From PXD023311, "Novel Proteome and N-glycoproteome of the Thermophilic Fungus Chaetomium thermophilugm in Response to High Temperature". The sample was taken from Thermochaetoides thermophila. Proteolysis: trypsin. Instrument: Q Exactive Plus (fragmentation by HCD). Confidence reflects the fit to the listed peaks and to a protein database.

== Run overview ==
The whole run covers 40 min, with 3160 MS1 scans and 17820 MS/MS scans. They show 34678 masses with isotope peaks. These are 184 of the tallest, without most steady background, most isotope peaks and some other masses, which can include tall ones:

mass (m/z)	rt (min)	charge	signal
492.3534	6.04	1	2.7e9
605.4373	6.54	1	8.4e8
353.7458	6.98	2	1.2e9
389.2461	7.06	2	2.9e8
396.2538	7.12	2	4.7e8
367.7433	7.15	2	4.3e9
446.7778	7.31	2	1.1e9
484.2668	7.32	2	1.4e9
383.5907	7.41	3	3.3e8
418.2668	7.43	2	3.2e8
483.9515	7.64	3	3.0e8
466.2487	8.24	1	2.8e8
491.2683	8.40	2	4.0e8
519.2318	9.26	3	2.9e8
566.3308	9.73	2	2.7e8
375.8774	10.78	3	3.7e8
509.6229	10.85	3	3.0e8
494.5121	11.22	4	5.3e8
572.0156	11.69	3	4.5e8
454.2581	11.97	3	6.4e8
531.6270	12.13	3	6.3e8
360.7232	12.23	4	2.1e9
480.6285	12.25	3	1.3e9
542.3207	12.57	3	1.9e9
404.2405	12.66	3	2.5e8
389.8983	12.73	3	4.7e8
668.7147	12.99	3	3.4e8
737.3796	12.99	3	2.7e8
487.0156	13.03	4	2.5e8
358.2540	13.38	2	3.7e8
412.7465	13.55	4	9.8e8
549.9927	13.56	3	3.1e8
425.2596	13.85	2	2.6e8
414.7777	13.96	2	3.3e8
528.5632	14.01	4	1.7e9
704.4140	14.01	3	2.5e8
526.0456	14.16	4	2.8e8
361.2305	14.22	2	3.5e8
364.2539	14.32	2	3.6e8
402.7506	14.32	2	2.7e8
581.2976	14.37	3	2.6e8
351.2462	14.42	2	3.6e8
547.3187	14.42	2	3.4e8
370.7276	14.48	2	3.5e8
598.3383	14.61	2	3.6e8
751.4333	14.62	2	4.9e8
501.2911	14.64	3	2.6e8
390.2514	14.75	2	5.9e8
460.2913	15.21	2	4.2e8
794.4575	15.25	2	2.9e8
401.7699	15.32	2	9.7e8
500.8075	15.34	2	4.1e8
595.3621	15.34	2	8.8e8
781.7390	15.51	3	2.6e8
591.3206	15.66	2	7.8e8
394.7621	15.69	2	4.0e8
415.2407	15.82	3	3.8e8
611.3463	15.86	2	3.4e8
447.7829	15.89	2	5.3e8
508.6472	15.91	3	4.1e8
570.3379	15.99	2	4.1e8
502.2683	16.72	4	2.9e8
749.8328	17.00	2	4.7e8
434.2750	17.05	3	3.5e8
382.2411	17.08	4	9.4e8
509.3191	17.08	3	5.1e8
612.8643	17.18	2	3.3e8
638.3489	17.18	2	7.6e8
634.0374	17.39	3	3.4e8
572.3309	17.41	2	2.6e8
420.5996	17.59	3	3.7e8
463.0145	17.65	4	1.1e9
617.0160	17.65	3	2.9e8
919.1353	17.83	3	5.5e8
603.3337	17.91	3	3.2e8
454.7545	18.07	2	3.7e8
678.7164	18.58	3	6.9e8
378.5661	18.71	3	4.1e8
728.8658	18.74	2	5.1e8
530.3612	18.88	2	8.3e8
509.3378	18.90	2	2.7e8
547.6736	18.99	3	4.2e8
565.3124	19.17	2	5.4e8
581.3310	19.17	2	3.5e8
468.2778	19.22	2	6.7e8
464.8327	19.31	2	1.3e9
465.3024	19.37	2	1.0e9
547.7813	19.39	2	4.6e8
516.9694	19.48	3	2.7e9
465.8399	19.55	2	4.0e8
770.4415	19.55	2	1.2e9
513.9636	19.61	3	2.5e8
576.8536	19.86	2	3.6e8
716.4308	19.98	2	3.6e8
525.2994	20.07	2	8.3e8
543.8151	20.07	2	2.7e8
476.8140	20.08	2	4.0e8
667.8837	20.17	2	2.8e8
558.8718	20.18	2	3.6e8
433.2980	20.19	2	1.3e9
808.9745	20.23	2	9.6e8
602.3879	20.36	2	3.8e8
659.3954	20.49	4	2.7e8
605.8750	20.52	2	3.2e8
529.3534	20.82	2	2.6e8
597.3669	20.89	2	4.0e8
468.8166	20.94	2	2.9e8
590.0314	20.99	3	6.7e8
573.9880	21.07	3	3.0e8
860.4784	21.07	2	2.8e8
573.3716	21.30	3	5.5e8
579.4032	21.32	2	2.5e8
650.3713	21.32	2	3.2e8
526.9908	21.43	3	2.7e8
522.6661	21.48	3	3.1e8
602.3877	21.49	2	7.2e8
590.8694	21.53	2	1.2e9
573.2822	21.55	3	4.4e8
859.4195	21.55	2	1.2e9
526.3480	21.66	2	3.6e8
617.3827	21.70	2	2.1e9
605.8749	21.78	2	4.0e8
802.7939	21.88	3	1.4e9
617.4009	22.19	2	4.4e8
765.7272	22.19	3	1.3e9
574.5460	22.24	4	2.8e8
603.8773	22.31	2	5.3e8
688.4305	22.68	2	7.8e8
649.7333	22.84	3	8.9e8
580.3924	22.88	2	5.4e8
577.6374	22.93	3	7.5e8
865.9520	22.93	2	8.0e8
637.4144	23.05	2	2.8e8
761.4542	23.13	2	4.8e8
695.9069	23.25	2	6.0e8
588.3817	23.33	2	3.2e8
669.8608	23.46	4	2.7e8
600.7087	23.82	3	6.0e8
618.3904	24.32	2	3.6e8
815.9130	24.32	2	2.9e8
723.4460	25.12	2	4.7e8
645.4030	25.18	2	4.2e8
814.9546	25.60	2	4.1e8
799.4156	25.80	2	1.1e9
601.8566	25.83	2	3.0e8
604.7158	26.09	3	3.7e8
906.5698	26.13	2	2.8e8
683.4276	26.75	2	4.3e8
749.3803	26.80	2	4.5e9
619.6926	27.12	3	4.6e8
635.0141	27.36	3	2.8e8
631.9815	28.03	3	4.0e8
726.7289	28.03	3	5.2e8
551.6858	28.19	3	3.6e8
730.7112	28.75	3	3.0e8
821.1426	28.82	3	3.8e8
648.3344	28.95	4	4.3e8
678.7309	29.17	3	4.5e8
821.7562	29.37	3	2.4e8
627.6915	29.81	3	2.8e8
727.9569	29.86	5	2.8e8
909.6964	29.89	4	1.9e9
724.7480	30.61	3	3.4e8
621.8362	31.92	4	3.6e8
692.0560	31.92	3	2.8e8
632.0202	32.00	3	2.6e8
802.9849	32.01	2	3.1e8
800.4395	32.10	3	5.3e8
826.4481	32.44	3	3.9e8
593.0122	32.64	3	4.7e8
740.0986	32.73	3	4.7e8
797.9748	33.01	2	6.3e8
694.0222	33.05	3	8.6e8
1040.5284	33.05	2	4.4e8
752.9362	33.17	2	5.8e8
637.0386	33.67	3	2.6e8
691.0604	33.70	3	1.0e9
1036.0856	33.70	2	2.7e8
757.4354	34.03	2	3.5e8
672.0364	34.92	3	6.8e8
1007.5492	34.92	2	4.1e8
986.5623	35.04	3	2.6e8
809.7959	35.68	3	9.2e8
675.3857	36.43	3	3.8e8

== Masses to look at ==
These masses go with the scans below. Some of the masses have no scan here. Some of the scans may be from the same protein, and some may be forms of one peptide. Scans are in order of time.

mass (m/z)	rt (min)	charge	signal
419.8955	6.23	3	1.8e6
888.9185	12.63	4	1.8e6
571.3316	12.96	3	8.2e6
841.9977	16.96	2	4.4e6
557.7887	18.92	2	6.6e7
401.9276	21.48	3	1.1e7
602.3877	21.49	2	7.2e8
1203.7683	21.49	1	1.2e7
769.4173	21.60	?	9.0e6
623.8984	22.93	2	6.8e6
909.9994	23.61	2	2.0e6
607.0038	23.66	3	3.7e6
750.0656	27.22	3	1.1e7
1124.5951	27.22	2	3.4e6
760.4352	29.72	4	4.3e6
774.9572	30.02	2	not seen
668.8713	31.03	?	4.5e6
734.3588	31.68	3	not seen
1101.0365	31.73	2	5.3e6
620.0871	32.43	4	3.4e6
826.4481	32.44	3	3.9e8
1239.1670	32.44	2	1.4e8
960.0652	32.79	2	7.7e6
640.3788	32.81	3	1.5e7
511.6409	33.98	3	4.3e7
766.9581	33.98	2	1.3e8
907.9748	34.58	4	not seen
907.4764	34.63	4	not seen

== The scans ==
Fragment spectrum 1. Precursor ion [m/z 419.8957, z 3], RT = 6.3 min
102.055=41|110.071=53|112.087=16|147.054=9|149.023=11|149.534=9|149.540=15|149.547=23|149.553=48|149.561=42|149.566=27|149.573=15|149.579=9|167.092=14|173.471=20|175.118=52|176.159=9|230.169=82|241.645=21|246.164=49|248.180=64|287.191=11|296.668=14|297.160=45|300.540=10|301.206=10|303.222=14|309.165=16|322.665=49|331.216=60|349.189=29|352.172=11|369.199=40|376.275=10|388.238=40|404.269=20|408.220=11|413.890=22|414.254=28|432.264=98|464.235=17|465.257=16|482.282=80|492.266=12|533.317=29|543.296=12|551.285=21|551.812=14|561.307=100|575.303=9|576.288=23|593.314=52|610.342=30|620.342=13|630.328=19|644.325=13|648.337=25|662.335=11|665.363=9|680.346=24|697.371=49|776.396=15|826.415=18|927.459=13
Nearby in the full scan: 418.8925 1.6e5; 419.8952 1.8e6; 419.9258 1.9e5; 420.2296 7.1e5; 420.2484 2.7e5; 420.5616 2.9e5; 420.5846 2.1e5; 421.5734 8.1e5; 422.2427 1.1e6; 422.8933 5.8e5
Best match: (tmt)-TTESQLH(cam)R
Probability: 0.90
From: Phospho-2-dehydro-3-deoxyheptonate aldolase (CTHT_0059500, G0SES1, Chaetomium thermophilum)
Peak assignments: 102.055: imm. E; 110.071: imm. H; 112.087: imm. R-17; 175.118: y1; 230.169: cleaved tag; 241.645: y3^2; 297.160: y4-17^2; 303.222: a1; 331.216: b1; 349.189: y5^2; 352.172: y2-17; 369.199: y2; 404.269: a2; 413.890: prec-18^3; 414.254: b2-18; 432.264: b2; 464.235: y7^2; 465.257: y3-17; 482.282: y3; 533.317: a3; 543.296: b3-18; 561.307: b3; 593.314: y4-17; 610.342: y4; 620.342: a4; 630.328: b4-18; 648.337: b4; 680.346: y5-17; 697.371: y5; 776.396: b5; 826.415: y6; 927.459: y7

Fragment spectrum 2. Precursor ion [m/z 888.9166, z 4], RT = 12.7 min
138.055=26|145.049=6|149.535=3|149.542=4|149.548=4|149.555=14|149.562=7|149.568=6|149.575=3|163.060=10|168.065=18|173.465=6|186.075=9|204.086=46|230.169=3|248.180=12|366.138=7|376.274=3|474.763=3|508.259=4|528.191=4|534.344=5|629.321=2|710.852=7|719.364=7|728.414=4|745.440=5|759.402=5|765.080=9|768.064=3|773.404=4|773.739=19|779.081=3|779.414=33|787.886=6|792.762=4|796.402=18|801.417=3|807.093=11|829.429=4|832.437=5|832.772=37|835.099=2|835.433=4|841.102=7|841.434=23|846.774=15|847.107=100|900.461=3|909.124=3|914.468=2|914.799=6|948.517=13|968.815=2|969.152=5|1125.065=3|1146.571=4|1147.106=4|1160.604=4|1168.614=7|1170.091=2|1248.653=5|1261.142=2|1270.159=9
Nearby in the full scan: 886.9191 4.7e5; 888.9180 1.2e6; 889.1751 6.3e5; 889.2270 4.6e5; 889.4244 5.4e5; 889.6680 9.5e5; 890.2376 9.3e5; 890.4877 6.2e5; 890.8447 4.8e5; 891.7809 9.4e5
Best match: (tmt)-YDSSASSTYK(tmt)PNGTK(tmt) carrying about 1257 Da of N-glycan of unsettled composition, taking the precursor as the M+2 isotope peak
Probability: 0.90
From: Aspartic-type endopeptidase-like protein (CTHT_0016370, G0S288, Chaetomium thermophilum)
Peak assignments: 138.055: ox HexNAc fragment; 168.065: ox HexNAc-2H2O; 186.075: ox HexNAc-H2O; 204.086: ox HexNAc; 230.169: cleaved tag; 366.138: ox HexHexNAc; 376.274: y1; 508.259: b2; 528.191: ox Hex2HexNAc; 534.344: y3; 728.414: y5-17; 745.440: y5; 765.080: Y0^3; 832.772: Y1^3; 900.461: b13-17^2; 1147.106: Y0^2; 1248.653: Y1^2

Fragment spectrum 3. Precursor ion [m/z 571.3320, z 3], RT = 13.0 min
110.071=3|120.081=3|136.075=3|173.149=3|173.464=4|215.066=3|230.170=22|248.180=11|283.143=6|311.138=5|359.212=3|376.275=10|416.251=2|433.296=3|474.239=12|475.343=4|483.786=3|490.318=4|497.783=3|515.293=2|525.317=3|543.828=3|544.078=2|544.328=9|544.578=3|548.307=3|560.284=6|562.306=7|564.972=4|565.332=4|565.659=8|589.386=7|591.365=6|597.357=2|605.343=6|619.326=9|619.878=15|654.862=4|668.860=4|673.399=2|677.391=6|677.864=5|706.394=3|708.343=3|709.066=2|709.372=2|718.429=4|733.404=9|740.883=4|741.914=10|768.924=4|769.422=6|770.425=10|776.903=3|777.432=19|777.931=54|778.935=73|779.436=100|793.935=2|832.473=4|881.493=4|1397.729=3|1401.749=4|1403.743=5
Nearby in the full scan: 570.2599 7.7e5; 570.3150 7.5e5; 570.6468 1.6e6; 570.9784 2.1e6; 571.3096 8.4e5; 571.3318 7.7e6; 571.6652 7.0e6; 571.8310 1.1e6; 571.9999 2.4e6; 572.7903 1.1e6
Best match: (tmt)-EDK(tmt)YENVK(tmt)
Probability: 0.99
From: Uncharacterized protein (CTHT_0022450, G0S439, Chaetomium thermophilum)
Peak assignments: 136.075: imm. Y; 230.170: cleaved tag; 359.212: b1; 376.275: y1; 416.251: b3^2; 474.239: b2; 475.343: y2; 497.783: b4^2; 562.306: b5^2; 565.332: prec-18^3; 565.659: prec-17^3; 589.386: y3; 619.326: b6^2; 619.878: y6^2; 668.860: b7^2; 677.391: y7^2; 718.429: y4; 881.493: y5

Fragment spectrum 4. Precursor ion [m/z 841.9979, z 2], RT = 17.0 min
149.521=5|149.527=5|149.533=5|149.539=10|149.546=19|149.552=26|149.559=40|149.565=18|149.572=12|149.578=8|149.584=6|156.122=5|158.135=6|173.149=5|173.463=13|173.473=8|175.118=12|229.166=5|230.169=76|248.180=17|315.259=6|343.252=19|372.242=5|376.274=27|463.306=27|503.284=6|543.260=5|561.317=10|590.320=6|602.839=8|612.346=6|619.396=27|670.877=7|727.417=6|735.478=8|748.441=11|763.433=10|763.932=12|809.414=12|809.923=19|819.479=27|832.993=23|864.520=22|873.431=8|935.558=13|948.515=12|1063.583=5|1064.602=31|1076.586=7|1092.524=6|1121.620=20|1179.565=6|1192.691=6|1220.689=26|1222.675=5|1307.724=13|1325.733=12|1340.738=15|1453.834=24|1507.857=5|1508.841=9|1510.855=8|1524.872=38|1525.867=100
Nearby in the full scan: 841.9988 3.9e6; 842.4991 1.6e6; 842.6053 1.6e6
Best match: no peptide assigned

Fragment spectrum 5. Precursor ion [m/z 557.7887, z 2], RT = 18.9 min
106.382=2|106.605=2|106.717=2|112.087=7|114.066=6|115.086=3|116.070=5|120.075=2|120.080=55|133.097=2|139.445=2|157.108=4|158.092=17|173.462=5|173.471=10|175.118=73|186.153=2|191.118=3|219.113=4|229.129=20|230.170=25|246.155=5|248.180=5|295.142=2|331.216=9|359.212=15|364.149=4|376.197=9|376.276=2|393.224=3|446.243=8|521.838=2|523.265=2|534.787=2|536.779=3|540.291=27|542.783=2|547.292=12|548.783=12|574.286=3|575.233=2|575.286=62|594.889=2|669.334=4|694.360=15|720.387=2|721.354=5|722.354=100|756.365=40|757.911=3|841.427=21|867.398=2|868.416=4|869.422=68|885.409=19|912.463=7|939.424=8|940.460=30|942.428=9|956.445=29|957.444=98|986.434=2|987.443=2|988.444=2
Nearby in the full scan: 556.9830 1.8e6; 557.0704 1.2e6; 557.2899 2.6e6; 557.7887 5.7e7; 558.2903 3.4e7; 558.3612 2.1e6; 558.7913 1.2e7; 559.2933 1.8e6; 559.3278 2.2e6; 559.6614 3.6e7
Best match: (tmt)-ESEFFAR
Probability: 0.99
From: Presequence translocated-associated motor subunit PAM17 (CTHT_0055970, G0SC53, Chaetomium thermophilum)
Peak assignments: 112.087: imm. R-17; 120.080: imm. F; 157.108: y1-18; 158.092: y1-17; 175.118: y1; 191.118: int FA-28; 219.113: int FA; 229.129: y2-17; 230.170: cleaved tag; 246.155: y2; 295.142: int FF; 331.216: a1; 359.212: b1; 364.149: int SEF; 376.197: y3-17; 393.224: y3; 446.243: b2; 523.265: y4-17; 540.291: y4; 547.292: a3; 548.783: prec-18^2; 575.286: b3; 669.334: y5; 694.360: a4; 722.354: b4; 756.365: y6; 841.427: a5; 869.422: b5; 912.463: a6; 940.460: b6

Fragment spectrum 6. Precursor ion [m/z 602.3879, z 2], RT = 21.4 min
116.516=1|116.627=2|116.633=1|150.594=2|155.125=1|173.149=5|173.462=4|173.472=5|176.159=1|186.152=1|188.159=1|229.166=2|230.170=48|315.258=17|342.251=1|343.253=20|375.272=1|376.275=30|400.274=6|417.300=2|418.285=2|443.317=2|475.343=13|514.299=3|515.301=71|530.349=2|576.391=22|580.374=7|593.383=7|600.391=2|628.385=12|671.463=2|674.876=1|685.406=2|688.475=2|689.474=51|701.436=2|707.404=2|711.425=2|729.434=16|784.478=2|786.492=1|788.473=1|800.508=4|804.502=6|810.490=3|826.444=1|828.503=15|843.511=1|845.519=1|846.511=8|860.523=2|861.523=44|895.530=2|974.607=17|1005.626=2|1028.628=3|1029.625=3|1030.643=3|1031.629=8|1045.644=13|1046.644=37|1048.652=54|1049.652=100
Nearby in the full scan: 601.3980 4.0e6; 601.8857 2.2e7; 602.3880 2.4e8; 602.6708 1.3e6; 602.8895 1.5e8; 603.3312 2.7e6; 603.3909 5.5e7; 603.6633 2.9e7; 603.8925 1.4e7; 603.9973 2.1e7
Best match: (tmt)-IGDITVK(tmt)
Probability: 0.99
From: Aspartic-type endopeptidase-like protein (CTHT_0016370, G0S288, Chaetomium thermophilum)
Peak assignments: 230.170: cleaved tag; 315.258: a1; 343.253: b1; 376.275: y1; 400.274: b2; 475.343: y2; 515.301: b3; 576.391: y3; 593.383: prec-18^2; 600.391: a4; 628.385: b4; 671.463: y4-18; 689.474: y4; 701.436: a5; 711.425: b5-18; 729.434: b5; 786.492: y5-18; 800.508: a6; 804.502: y5; 810.490: b6-18; 828.503: b6; 843.511: y6-18; 861.523: y6

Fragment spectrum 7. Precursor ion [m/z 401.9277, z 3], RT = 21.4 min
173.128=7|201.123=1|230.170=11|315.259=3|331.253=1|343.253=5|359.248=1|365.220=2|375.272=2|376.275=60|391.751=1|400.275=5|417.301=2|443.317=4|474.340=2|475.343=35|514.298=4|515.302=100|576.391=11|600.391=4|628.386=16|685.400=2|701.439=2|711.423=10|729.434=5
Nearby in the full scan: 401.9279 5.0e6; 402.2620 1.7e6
Same neutral mass as scan 6, at another charge and at about the same time. Recurring here: scan 6's b1, b2, b3, b4, b5, y1, y2 and y3.
Best match: (tmt)-IGDITVK(tmt)
Probability: 0.98
From: Aspartic-type endopeptidase-like protein (CTHT_0016370, G0S288, Chaetomium thermophilum)
Peak assignments: 173.128: int TV-28; 201.123: int TV; 230.170: cleaved tag; 315.259: a1; 343.253: b1; 359.248: y1-17; 376.275: y1; 400.275: b2; 475.343: y2; 515.302: b3; 576.391: y3; 600.391: a4; 628.386: b4; 701.439: a5; 711.423: b5-18; 729.434: b5

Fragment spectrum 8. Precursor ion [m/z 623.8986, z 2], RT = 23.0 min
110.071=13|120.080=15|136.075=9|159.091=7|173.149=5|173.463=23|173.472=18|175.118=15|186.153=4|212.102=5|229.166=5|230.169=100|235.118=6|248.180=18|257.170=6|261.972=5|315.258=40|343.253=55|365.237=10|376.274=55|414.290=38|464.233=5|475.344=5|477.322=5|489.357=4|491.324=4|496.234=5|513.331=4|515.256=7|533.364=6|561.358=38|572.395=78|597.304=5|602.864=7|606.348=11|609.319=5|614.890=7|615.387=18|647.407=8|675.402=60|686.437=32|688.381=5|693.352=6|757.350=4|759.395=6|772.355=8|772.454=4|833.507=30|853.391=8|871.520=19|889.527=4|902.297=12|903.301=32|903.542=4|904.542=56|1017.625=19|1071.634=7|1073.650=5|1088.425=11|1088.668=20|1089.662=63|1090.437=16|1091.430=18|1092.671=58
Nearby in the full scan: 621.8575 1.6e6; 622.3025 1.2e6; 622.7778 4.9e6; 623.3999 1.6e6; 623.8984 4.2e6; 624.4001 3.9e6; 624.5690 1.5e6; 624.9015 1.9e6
Best match: (tmt)-LAFNPVK(tmt)
Probability: 0.60
Alternative assignments: (tmt)-IAFNPVK(tmt) (0.35)
The I/L forms fit the peaks equally well.
From: Mitogen-activated protein kinase (CTHT_0048470, G0SB08, Chaetomium thermophilum)
Peak assignments under the best match: 120.080: imm. F; 212.102: int NP; 230.169: cleaved tag; 315.258: a1; 343.253: b1; 376.274: y1; 414.290: b2; 475.344: y2; 533.364: a3; 561.358: b3; 572.395: y3; 614.890: prec-18^2; 615.387: prec-17^2; 647.407: a4; 675.402: b4; 686.437: y4; 772.454: b5; 833.507: y5; 871.520: b6; 904.542: y6

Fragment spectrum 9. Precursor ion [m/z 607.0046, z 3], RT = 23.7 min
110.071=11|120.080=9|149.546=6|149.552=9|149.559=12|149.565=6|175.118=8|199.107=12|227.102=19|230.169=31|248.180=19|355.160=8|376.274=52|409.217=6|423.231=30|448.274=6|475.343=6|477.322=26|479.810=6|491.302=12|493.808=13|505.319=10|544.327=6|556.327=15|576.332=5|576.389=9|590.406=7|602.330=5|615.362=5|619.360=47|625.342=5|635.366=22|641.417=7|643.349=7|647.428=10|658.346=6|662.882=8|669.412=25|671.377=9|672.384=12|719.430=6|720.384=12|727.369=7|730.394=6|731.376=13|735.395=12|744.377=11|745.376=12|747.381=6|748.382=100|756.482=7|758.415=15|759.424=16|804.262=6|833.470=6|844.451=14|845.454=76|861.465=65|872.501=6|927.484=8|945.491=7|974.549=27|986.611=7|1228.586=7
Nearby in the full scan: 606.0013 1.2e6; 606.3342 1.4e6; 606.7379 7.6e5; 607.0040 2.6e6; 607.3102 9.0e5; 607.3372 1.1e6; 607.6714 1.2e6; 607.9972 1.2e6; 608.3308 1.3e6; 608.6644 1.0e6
Best match: (tmt)-AFQGDLLPENEK(tmt)
Probability: 0.98
From: Uncharacterized protein (CTHT_0003820, G0RZQ7, Chaetomium thermophilum)
Peak assignments: 120.080: imm. F; 199.107: int PE-28; 227.102: int PE; 230.169: cleaved tag; 376.274: y1; 423.231: y5^2; 448.274: b2; 505.319: y2; 576.332: b3; 602.330: y3-17; 619.360: y3; 720.384: a5; 730.394: y4-18; 731.376: y4-17; 748.382: b5; 833.470: a6; 845.454: y5; 861.465: b6; 974.549: b7

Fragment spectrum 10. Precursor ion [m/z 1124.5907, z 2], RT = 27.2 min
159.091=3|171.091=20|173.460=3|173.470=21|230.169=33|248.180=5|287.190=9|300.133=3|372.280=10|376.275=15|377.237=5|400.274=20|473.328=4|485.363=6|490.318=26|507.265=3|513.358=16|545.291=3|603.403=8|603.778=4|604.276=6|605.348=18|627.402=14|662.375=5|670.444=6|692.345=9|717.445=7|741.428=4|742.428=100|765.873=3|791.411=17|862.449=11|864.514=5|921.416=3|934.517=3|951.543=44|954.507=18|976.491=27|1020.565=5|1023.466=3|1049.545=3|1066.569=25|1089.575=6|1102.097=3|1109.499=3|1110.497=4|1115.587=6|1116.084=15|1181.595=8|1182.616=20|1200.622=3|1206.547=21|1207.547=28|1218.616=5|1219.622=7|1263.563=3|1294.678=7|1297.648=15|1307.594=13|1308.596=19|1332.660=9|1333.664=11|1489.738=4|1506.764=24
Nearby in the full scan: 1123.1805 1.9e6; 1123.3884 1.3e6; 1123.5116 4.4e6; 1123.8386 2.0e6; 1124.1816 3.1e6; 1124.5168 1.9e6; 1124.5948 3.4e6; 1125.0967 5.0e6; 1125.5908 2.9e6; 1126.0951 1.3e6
Best match: (tmt)-GLINDPDIDN(deam)SFNINK(tmt)
Probability: 0.99
From: Phospho-2-dehydro-3-deoxyheptonate aldolase (CTHT_0059500, G0SES1, Chaetomium thermophilum)
Peak assignments: 230.169: cleaved tag; 287.190: b1; 372.280: a2; 376.275: y1; 400.274: b2; 485.363: a3; 490.318: y2; 513.358: b3; 603.403: y3; 627.402: b4; 717.445: y4; 742.428: b5; 864.514: y5; 934.517: y6-17; 951.543: y6; 954.507: b7; 1049.545: y7-17; 1066.569: y7; 1115.587: prec-18^2; 1116.084: prec-17^2; 1181.595: y8; 1182.616: b9; 1294.678: y9; 1297.648: b10; 1489.738: y11-17; 1506.764: y11

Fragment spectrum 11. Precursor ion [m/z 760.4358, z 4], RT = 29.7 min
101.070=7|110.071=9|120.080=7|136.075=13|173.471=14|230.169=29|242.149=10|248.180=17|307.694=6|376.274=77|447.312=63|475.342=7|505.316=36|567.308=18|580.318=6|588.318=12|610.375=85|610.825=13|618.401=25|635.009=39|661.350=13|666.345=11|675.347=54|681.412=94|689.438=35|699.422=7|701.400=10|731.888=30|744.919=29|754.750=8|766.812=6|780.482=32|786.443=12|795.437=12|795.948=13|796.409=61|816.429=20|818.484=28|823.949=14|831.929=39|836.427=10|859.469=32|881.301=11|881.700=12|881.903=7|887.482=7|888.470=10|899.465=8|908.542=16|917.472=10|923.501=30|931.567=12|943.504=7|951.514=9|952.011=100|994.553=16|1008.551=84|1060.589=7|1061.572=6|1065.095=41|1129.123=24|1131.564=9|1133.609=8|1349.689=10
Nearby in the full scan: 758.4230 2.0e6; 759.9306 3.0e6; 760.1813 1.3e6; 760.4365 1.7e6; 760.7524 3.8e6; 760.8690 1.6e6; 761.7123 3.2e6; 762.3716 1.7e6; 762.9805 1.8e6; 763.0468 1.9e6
Best match: (tmt)-AESALDTVDK(tmt)TGAQGLLQVAYAK(tmt) selected as M+2
Probability: 0.99
From: Uncharacterized protein (CTHT_0022450, G0S439, Chaetomium thermophilum)
Peak assignments: 101.070: imm. Q; 136.075: imm. Y; 230.169: cleaved tag; 242.149: int LQ; 376.274: y1; 447.312: y2; 588.318: b4; 610.375: y3; 681.412: y4; 701.400: b5; 744.919: b10^2; 780.482: y5; 786.443: b11-18^2; 795.437: b11^2; 816.429: b6; 823.949: b12^2; 859.469: b13^2; 899.465: b7-18; 908.542: y6; 917.472: b7; 923.501: b14^2; 943.504: b15-17^2; 952.011: b15^2; 1008.551: b16^2; 1065.095: b17^2; 1129.123: b18^2; 1131.564: b9

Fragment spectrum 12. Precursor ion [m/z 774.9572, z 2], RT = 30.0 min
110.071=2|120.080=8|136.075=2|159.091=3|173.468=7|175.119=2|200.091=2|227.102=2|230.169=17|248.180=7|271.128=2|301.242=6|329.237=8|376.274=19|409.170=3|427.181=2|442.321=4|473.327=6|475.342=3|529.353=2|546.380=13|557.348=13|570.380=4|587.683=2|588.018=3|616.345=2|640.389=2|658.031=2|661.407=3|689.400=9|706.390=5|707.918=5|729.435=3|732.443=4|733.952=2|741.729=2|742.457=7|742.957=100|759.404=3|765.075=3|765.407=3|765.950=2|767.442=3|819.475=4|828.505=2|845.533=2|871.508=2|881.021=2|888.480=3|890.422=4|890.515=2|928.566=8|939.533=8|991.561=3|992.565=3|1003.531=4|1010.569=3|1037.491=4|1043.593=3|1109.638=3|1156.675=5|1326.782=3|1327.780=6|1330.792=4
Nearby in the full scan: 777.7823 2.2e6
Best match: (tmt)-VLDM(ox)LADAVK(tmt)
Probability: 0.99
From: Phospho-2-dehydro-3-deoxyheptonate aldolase (CTHT_0059500, G0SES1, Chaetomium thermophilum)
Peak assignments: 230.169: cleaved tag; 301.242: a1; 329.237: b1; 376.274: y1; 442.321: b2; 475.342: y2; 529.353: a3; 546.380: y3; 557.348: b3; 640.389: b4-64; 661.407: y4; 732.443: y5; 742.957: prec-64^2; 765.950: prec-18^2; 828.505: y6-17; 845.533: y6; 928.566: y7-64; 939.533: b7-64; 992.565: y7; 1003.531: b7; 1010.569: b8-64; 1043.593: y8-64; 1109.638: b9-64; 1156.675: y9-64

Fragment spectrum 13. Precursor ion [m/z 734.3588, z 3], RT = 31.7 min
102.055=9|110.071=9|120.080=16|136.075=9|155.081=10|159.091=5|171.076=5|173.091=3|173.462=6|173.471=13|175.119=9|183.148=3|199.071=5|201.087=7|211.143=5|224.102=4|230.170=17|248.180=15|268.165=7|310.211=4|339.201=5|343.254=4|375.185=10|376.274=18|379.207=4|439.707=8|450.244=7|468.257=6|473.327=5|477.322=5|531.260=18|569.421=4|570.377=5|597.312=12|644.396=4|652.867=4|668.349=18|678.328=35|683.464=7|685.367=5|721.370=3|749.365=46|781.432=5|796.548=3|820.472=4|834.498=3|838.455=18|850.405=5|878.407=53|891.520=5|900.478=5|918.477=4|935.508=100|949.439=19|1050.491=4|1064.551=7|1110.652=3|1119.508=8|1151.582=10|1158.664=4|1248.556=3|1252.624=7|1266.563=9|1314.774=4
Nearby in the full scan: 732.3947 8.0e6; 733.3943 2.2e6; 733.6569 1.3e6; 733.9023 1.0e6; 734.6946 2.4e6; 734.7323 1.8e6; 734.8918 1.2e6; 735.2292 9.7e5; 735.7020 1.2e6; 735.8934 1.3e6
Best match: (tmt)-GQ(deam)DFAEATSEPGLAFAFGR
Probability: 0.95
From: Aspartic-type endopeptidase-like protein (CTHT_0016370, G0S288, Chaetomium thermophilum)
Peak assignments: 102.055: imm. E; 120.080: imm. F; 155.081: int PG; 173.091: int AT; 175.119: y1; 201.087: int AE; 230.170: cleaved tag; 268.165: int PGL; 339.201: int PGLA; 379.207: y3; 450.244: y4; 468.257: y9^2; 531.260: b3; 597.312: y5; 668.349: y6; 678.328: b4; 721.370: a5; 749.365: b5; 781.432: y7; 838.455: y8; 878.407: b6; 918.477: y9-17; 935.508: y9; 949.439: b7; 1050.491: b8; 1064.551: y10; 1119.508: b9-18; 1151.582: y11; 1248.556: b10-18; 1252.624: y12; 1266.563: b10

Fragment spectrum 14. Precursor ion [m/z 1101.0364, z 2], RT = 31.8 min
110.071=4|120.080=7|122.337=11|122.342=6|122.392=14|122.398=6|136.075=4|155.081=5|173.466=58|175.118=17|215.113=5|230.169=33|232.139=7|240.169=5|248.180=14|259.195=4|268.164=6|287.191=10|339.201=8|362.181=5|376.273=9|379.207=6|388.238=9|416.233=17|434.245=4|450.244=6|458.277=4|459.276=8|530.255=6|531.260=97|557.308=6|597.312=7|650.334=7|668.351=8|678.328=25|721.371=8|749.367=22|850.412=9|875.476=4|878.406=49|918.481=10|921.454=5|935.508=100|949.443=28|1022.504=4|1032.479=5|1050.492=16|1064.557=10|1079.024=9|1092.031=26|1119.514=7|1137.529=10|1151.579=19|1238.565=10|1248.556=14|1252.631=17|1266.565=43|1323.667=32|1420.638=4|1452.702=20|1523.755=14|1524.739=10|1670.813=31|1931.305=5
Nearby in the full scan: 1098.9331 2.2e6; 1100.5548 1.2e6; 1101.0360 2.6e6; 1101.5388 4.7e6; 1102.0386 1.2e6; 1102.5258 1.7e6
The same neutral mass as scan 13, in a different charge state and at about the same time. Recurring here: scan 13's y3, y4, y5, y6, y9, y10, y11 and y12.
Best match: (tmt)-GQ(deam)DFAEATSEPGLAFAFGR
Probability: 0.99
From: Aspartic-type endopeptidase-like protein (CTHT_0016370, G0S288, Chaetomium thermophilum)
Peak assignments: 120.080: imm. F; 155.081: int PG; 175.118: y1; 215.113: y2-17; 230.169: cleaved tag; 232.139: y2; 259.195: a1; 268.164: int PGL; 287.191: b1; 339.201: int PGLA; 362.181: y3-17; 379.207: y3; 388.238: a2; 416.233: b2; 450.244: y4; 531.260: b3; 557.308: int PGLAFA; 597.312: y5; 650.334: a4; 668.351: y6; 678.328: b4; 721.371: a5; 749.367: b5; 850.412: a6; 878.406: b6; 918.481: y9-17; 921.454: a7; 935.508: y9; 949.443: b7; 1032.479: b8-18; 1050.492: b8; 1064.557: y10; 1092.031: prec-18^2; 1119.514: b9-18; 1137.529: b9; 1151.579: y11; 1238.565: a10; 1248.556: b10-18; 1252.631: y12; 1266.565: b10; 1323.667: y13; 1420.638: b12; 1452.702: y14; 1523.755: y15; 1670.813: y16

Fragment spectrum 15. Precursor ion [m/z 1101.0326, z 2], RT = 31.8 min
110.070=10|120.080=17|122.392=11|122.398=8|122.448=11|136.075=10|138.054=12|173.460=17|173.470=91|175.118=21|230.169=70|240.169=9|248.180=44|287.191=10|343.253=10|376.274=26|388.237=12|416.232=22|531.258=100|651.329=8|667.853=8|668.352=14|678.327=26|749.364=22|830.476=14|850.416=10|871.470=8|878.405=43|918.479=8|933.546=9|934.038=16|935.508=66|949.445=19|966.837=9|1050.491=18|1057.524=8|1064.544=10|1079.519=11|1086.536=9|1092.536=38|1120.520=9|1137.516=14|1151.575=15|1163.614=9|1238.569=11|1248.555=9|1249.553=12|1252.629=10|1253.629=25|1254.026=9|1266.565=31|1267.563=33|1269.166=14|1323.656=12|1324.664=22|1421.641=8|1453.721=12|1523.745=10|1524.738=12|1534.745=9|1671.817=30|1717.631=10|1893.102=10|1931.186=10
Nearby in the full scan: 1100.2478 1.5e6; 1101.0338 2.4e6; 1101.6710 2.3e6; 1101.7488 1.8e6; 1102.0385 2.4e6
Same neutral mass as scan 13, in a different charge state and at about the same time. Recurring here: scan 13's b8, b10, y1, y6, y9, y10, y11 and y12.
Best match: (tmt)-GQ(deam)DFAEATSEPGLAFAFGR
Probability: 0.99
From: Aspartic-type endopeptidase-like protein (CTHT_0016370, G0S288, Chaetomium thermophilum)
Peak assignments: 120.080: imm. F; 175.118: y1; 230.169: cleaved tag; 287.191: b1; 388.237: a2; 416.232: b2; 531.258: b3; 651.329: y6-17; 668.352: y6; 678.327: b4; 749.364: b5; 850.416: a6; 878.405: b6; 918.479: y9-17; 935.508: y9; 949.445: b7; 1050.491: b8; 1064.544: y10; 1092.536: prec-17^2; 1137.516: b9; 1151.575: y11; 1238.569: a10; 1248.555: b10-18; 1249.553: b10-17; 1252.629: y12; 1266.565: b10; 1267.563: b10 M+1; 1323.656: y13; 1523.745: y15; 1524.738: y15 M+1

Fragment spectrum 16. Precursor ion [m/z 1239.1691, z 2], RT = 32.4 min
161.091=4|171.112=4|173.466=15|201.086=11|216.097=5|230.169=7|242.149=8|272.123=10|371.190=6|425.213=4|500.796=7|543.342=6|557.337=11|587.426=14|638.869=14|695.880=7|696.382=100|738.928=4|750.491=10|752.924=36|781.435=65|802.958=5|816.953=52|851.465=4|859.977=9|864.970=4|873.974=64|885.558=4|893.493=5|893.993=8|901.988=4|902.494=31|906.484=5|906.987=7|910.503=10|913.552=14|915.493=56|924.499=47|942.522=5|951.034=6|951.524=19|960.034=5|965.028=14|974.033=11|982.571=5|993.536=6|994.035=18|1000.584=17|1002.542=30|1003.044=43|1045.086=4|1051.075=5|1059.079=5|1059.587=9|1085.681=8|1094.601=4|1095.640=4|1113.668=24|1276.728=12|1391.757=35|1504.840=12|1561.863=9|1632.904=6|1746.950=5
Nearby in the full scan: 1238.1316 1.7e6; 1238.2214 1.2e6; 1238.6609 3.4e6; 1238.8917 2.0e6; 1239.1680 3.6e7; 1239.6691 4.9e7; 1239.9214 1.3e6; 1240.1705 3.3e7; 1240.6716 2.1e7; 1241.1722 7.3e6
Best match: (tmt)-K(tmt)YYSIYDLGANTVGLAEAA
Probability: 0.99
From: Aspartic-type endopeptidase-like protein (CTHT_0016370, G0S288, Chaetomium thermophilum)
Peak assignments: 161.091: y2; 171.112: int LG; 201.086: int AE; 216.097: int NT; 230.169: cleaved tag; 242.149: int LGA; 272.123: y3-18; 371.190: int GLAE; 587.426: b1; 750.491: b2; 781.435: b9^2; 816.953: b10^2; 864.970: b11-18^2; 873.974: b11^2; 885.558: a3; 913.552: b3; 915.493: b12-18^2; 924.499: b12^2; 965.028: b13-18^2; 974.033: b13^2; 982.571: b4-18; 993.536: b14-18^2; 994.035: b14-17^2; 1000.584: b4; 1002.542: b14^2; 1003.044: b14^2 M+1; 1059.079: b15^2; 1059.587: b15^2 M+1; 1094.601: b16^2; 1113.668: b5; 1276.728: b6; 1391.757: b7; 1504.840: b8; 1561.863: b9; 1632.904: b10; 1746.950: b11

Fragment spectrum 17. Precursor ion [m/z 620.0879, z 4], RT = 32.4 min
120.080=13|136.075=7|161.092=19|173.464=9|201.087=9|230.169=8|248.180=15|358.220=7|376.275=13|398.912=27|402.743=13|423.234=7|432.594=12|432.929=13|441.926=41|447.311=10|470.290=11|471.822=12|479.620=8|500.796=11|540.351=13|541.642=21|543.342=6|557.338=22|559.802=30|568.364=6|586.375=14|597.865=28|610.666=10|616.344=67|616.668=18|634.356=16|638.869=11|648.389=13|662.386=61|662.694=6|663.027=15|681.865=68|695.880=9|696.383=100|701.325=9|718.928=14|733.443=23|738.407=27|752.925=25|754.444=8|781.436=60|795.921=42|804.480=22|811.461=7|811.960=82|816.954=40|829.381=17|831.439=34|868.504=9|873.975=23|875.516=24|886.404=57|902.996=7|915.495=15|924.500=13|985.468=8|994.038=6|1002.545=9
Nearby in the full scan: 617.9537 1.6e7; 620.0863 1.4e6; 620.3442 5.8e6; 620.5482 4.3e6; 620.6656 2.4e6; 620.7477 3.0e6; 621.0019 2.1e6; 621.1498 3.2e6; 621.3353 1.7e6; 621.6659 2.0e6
The same neutral mass as scan 16, at another charge and at about the same time. The peaks in common include that scan's b9^2, b10^2, b11^2, b12^2, b14^2 and y2.
Best match: (tmt)-K(tmt)YYSIYDLGANTVGLAEAA
Probability: 0.99
From: Aspartic-type endopeptidase-like protein (CTHT_0016370, G0S288, Chaetomium thermophilum)
Peak assignments: 136.075: imm. Y; 161.092: y2; 230.169: cleaved tag; 500.796: b4^2; 557.338: b5^2; 638.869: b6^2; 696.383: b7^2; 752.925: b8^2; 781.436: b9^2; 816.954: b10^2; 873.975: b11^2; 915.495: b12-18^2; 924.500: b12^2; 994.038: b14-17^2; 1002.545: b14^2

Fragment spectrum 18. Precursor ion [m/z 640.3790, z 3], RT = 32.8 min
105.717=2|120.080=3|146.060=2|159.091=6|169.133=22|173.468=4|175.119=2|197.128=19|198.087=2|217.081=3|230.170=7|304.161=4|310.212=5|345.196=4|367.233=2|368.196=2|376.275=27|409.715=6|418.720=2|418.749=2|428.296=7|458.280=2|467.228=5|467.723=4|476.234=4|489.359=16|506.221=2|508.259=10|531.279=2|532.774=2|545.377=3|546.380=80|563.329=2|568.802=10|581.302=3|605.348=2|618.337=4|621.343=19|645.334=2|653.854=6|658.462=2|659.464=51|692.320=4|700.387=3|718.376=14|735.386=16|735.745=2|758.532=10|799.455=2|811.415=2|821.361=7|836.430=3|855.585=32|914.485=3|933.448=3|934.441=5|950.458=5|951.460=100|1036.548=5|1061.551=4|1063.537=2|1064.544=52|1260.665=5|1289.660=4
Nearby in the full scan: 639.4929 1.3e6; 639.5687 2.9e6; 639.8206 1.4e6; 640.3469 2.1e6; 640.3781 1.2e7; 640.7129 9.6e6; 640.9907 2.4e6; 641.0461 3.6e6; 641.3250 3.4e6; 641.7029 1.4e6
Best match: (tmt)-DYLNTDLPVLGLK(tmt)
Probability: 0.99
From: Uncharacterized protein (CTHT_0003820, G0RZQ7, Chaetomium thermophilum)
Peak assignments: 169.133: int PV-28; 197.128: int PV; 217.081: int TD; 230.170: cleaved tag; 310.212: int LPV; 345.196: b1; 367.233: int PVLG; 376.275: y1; 428.296: y6^2; 489.359: y2; 508.259: b2; 546.380: y3; 621.343: b3; 659.464: y4; 735.386: b4; 758.532: y5; 836.430: b5; 855.585: y6; 933.448: b6-18; 934.441: b6-17; 951.460: b6; 1036.548: a7; 1064.544: b7; 1260.665: b9

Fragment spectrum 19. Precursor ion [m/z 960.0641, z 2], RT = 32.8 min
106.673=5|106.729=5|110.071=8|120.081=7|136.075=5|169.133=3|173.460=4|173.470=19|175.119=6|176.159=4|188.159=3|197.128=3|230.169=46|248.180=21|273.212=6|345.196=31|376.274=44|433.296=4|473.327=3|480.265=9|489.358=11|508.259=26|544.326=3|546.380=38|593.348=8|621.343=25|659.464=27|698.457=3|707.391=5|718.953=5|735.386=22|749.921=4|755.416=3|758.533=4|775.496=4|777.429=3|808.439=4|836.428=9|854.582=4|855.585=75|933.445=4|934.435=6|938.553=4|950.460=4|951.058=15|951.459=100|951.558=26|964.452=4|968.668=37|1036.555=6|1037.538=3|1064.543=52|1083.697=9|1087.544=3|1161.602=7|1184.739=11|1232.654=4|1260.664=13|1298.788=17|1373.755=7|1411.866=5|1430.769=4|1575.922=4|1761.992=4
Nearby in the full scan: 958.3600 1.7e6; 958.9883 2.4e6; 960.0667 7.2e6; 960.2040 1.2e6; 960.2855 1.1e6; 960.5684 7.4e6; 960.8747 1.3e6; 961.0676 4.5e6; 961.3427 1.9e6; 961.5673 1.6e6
Same neutral mass as scan 18, at another charge and at about the same time. The peaks in common include scan 18's b7, b9, y1, y2, y3, y4, y5 and y6.
Best match: (tmt)-DYLNTDLPVLGLK(tmt)
Probability: 0.99
From: Uncharacterized protein (CTHT_0003820, G0RZQ7, Chaetomium thermophilum)
Peak assignments: 136.075: imm. Y; 169.133: int PV-28; 197.128: int PV; 230.169: cleaved tag; 345.196: b1; 376.274: y1; 480.265: a2; 489.358: y2; 508.259: b2; 546.380: y3; 593.348: a3; 621.343: b3; 659.464: y4; 707.391: a4; 735.386: b4; 758.533: y5; 808.439: a5; 836.428: b5; 855.585: y6; 933.445: b6-18; 934.435: b6-17; 951.058: prec-18^2; 951.459: b6; 951.558: prec-17^2; 968.668: y7; 1036.555: a7; 1064.543: b7; 1083.697: y8; 1161.602: b8; 1184.739: y9; 1260.664: b9; 1298.788: y10; 1373.755: b10; 1411.866: y11; 1430.769: b11

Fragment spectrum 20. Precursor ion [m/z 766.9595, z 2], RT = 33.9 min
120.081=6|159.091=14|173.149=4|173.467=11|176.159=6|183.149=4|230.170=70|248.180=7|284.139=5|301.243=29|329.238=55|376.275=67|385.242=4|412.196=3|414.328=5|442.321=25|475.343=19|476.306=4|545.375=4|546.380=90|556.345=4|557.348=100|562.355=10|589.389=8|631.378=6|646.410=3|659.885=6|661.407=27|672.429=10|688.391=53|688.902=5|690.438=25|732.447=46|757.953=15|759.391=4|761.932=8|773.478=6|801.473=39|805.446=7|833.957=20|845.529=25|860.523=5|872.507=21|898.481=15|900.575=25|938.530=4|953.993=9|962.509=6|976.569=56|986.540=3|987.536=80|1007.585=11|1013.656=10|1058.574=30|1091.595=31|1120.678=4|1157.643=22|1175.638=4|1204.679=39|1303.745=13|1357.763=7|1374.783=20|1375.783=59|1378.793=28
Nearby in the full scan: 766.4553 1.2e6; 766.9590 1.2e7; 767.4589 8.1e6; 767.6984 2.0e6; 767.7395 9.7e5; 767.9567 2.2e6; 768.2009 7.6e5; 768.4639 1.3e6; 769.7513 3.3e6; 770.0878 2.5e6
Relative to scan 12, this peptide measures about 16.00 Da lighter. Recurring here: that scan's b2, b3, y1, y2, y3, y4, y5 and y6. Shifted by that mass: scan 12's b7 to 987.536, y7 to 976.569.
Best match: (tmt)-VLDMLADAVK(tmt)
Probability: 0.99
From: Phospho-2-dehydro-3-deoxyheptonate aldolase (CTHT_0059500, G0SES1, Chaetomium thermophilum)
Peak assignments: 230.170: cleaved tag; 301.243: a1; 329.238: b1; 376.275: y1; 414.328: a2; 442.321: b2; 475.343: y2; 546.380: y3; 557.348: b3; 661.407: y4; 688.391: b4; 732.447: y5; 757.953: prec-18^2; 773.478: a5; 801.473: b5; 845.529: y6; 872.507: b6; 976.569: y7; 987.536: b7; 1058.574: b8; 1091.595: y8; 1157.643: b9; 1204.679: y9

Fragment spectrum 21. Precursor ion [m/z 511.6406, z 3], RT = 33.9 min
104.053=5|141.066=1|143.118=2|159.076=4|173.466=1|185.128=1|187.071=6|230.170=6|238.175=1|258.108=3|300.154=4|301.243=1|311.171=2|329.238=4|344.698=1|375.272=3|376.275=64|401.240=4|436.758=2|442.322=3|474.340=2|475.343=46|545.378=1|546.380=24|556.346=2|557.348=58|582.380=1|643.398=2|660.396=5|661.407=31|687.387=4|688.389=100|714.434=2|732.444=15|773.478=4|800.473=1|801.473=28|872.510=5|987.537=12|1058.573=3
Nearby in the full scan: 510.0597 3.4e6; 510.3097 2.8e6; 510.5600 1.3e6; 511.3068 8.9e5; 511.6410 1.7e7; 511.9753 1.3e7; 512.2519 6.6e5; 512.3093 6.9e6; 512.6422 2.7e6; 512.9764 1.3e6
The same neutral mass as scan 20, at another charge and at about the same time. The peaks in common include scan 20's b6, b7, b8, y1, y2, y3, y4 and y5.
Best match: (tmt)-VLDMLADAVK(tmt)
Probability: 0.99
From: Phospho-2-dehydro-3-deoxyheptonate aldolase (CTHT_0059500, G0SES1, Chaetomium thermophilum)
Peak assignments: 104.053: imm. M; 159.076: int AD-28; 185.128: int LA; 187.071: int AD; 230.170: cleaved tag; 238.175: y2^2; 258.108: int ADA; 300.154: int LAD; 301.243: a1; 329.238: b1; 376.275: y1; 442.322: b2; 475.343: y2; 546.380: y3; 557.348: b3; 643.398: y4-18; 660.396: a4; 661.407: y4; 688.389: b4; 714.434: y5-18; 732.444: y5; 773.478: a5; 801.473: b5; 872.510: b6; 987.537: b7; 1058.573: b8

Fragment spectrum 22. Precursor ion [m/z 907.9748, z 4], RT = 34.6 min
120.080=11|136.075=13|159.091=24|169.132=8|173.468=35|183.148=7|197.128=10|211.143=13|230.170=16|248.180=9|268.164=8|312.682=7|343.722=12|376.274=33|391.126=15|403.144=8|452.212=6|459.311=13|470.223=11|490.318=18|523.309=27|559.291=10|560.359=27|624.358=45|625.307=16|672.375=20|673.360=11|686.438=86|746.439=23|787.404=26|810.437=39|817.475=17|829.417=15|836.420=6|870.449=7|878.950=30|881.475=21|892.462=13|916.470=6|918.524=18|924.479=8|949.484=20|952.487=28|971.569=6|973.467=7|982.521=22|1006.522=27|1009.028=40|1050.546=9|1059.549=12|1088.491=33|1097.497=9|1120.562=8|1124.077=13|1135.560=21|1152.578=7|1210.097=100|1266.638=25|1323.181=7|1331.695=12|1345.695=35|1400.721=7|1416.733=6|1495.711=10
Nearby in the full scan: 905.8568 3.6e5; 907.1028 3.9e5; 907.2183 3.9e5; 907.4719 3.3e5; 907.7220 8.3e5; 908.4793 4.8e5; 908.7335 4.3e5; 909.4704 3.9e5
Best match: (tmt)-EAEIN(deam)GEDPDK(tmt)VFLTEGDILTAWTM(ox)K(tmt) selected as M+2
Probability: 0.90
From: Uncharacterized protein (CTHT_0003820, G0RZQ7, Chaetomium thermophilum)
Peak assignments: 120.080: imm. F; 159.091: imm. W; 230.170: cleaved tag; 312.682: y3^2; 376.274: y1; 403.144: int TEGD; 459.311: y2-64; 523.309: y2; 559.291: b3; 560.359: y3-64; 624.358: y3; 672.375: b4; 746.439: y4-64; 787.404: b5; 810.437: y4; 817.475: y5-64; 829.417: b11^2; 878.950: b12^2; 881.475: y5; 918.524: y6-64; 952.487: b13^2; 973.467: b7; 982.521: y6; 1009.028: b14^2; 1050.546: b15-18^2; 1059.549: b15^2; 1088.491: b8; 1124.077: b16^2; 1152.578: b17^2; 1210.097: b18^2; 1266.638: b19^2; 1323.181: b20^2; 1400.721: b22-17^2

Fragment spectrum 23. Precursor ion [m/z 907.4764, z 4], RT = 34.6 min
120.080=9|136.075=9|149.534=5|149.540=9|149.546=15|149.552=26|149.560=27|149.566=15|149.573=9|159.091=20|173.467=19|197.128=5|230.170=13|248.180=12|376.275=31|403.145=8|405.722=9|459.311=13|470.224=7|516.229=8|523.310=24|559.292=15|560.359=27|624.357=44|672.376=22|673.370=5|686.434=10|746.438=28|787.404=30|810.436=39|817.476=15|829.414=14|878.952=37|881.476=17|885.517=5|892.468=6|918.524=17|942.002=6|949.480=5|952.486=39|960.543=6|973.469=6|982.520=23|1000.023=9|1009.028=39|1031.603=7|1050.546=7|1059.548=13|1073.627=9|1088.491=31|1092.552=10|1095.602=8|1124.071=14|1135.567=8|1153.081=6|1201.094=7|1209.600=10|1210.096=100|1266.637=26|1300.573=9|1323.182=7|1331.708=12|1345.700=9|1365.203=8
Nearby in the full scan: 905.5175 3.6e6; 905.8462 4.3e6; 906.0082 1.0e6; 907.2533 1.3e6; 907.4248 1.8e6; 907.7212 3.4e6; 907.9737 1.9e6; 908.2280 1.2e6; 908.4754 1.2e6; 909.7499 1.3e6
Best match: (tmt)-EAEIN(deam)GEDPDK(tmt)VFLTEGDILTAWTM(ox)K(tmt)
Probability: 0.99
From: Uncharacterized protein (CTHT_0003820, G0RZQ7, Chaetomium thermophilum)
Peak assignments: 120.080: imm. F; 159.091: imm. W; 230.170: cleaved tag; 376.275: y1; 403.145: int TEGD; 405.722: y4^2; 459.311: y2-64; 523.310: y2; 559.292: b3; 560.359: y3-64; 624.357: y3; 672.376: b4; 746.438: y4-64; 787.404: b5; 810.436: y4; 817.476: y5-64; 829.414: b11^2; 878.952: b12^2; 881.476: y5; 918.524: y6-64; 952.486: b13^2; 973.469: b7; 982.520: y6; 1000.023: b14-18^2; 1009.028: b14^2; 1031.603: y7-64; 1050.546: b15-18^2; 1059.548: b15^2; 1088.491: b8; 1095.602: y7; 1124.071: b16^2; 1201.094: b18-18^2; 1210.096: b18^2; 1266.637: b19^2; 1300.573: b10; 1323.182: b20^2

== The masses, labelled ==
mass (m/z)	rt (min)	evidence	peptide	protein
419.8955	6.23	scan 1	(tmt)-TTESQLH(cam)R	Phospho-2-dehydro-3-deoxyheptonate aldolase (G0SES1)
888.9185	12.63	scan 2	(tmt)-YDSSASSTYK(tmt)PNGTK(tmt) with an N-glycan of about 1257 Da, composition not settled, taking the precursor as the M+2 isotope peak	Aspartic-type endopeptidase-like protein (G0S288)
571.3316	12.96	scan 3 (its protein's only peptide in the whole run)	(tmt)-EDK(tmt)YENVK(tmt)	Uncharacterized protein (G0S439) (rests on one peptide)
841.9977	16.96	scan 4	unknown	-
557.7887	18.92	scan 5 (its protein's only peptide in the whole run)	(tmt)-ESEFFAR	Presequence translocated-associated motor subunit PAM17 (G0SC53) (rests on one peptide)
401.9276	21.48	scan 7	(tmt)-IGDITVK(tmt)	Aspartic-type endopeptidase-like protein (G0S288)
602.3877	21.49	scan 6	(tmt)-IGDITVK(tmt)	Aspartic-type endopeptidase-like protein (G0S288)
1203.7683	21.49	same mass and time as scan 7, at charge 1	(tmt)-IGDITVK(tmt)	Aspartic-type endopeptidase-like protein (G0S288)
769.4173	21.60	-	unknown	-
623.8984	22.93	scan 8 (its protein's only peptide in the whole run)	(tmt)-LAFNPVK(tmt) (I or L uncertain)	Mitogen-activated protein kinase (G0SB08) (rests on one peptide)
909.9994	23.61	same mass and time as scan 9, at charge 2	(tmt)-AFQGDLLPENEK(tmt)	Uncharacterized protein (G0RZQ7)
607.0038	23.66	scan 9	(tmt)-AFQGDLLPENEK(tmt)	Uncharacterized protein (G0RZQ7)
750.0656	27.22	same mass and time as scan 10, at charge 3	(tmt)-GLINDPDIDN(deam)SFNINK(tmt)	Phospho-2-dehydro-3-deoxyheptonate aldolase (G0SES1)
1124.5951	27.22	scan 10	(tmt)-GLINDPDIDN(deam)SFNINK(tmt)	Phospho-2-dehydro-3-deoxyheptonate aldolase (G0SES1)
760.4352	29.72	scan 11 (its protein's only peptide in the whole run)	(tmt)-AESALDTVDK(tmt)TGAQGLLQVAYAK(tmt) selected as M+2	Uncharacterized protein (G0S439) (rests on one peptide)
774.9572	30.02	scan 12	(tmt)-VLDM(ox)LADAVK(tmt)	Phospho-2-dehydro-3-deoxyheptonate aldolase (G0SES1)
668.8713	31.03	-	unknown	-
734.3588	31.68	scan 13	(tmt)-GQ(deam)DFAEATSEPGLAFAFGR	Aspartic-type endopeptidase-like protein (G0S288)
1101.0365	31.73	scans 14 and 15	(tmt)-GQ(deam)DFAEATSEPGLAFAFGR	Aspartic-type endopeptidase-like protein (G0S288)
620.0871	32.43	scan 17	(tmt)-K(tmt)YYSIYDLGANTVGLAEAA	Aspartic-type endopeptidase-like protein (G0S288)
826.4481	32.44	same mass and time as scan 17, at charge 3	(tmt)-K(tmt)YYSIYDLGANTVGLAEAA	Aspartic-type endopeptidase-like protein (G0S288)
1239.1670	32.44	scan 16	(tmt)-K(tmt)YYSIYDLGANTVGLAEAA	Aspartic-type endopeptidase-like protein (G0S288)
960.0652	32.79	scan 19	(tmt)-DYLNTDLPVLGLK(tmt)	Uncharacterized protein (G0RZQ7)
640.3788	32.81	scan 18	(tmt)-DYLNTDLPVLGLK(tmt)	Uncharacterized protein (G0RZQ7)
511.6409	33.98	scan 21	(tmt)-VLDMLADAVK(tmt)	Phospho-2-dehydro-3-deoxyheptonate aldolase (G0SES1)
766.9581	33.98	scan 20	(tmt)-VLDMLADAVK(tmt)	Phospho-2-dehydro-3-deoxyheptonate aldolase (G0SES1)
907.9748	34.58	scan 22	(tmt)-EAEIN(deam)GEDPDK(tmt)VFLTEGDILTAWTM(ox)K(tmt) selected as M+2	Uncharacterized protein (G0RZQ7)
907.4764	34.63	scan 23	(tmt)-EAEIN(deam)GEDPDK(tmt)VFLTEGDILTAWTM(ox)K(tmt)	Uncharacterized protein (G0RZQ7)

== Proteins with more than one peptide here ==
- Scans 1, 10, 12, 20 and 21: 3 peptides of Phospho-2-dehydro-3-deoxyheptonate aldolase (CTHT_0059500, G0SES1, Chaetomium thermophilum). These scans cover residues 120-135, 180-187 and 354-363 of its 376 residues.
- Scans 2, 6, 7, 13, 14, 15, 16 and 17: 4 peptides of Aspartic-type endopeptidase-like protein (CTHT_0016370, G0S288, Chaetomium thermophilum). These scans cover residues 128-142, 163-188 and 378-396 of its 396 residues.
- Scans 3 and 11: 2 peptides of Uncharacterized protein (CTHT_0022450, G0S439, Chaetomium thermophilum). These scans cover residues 77-99 and 238-245 of its 289 residues.
- Scans 9, 18, 19, 22 and 23: 3 peptides of Uncharacterized protein (CTHT_0003820, G0RZQ7, Chaetomium thermophilum). These scans cover residues 148-160, 281-306 and 331-342 of its 479 residues.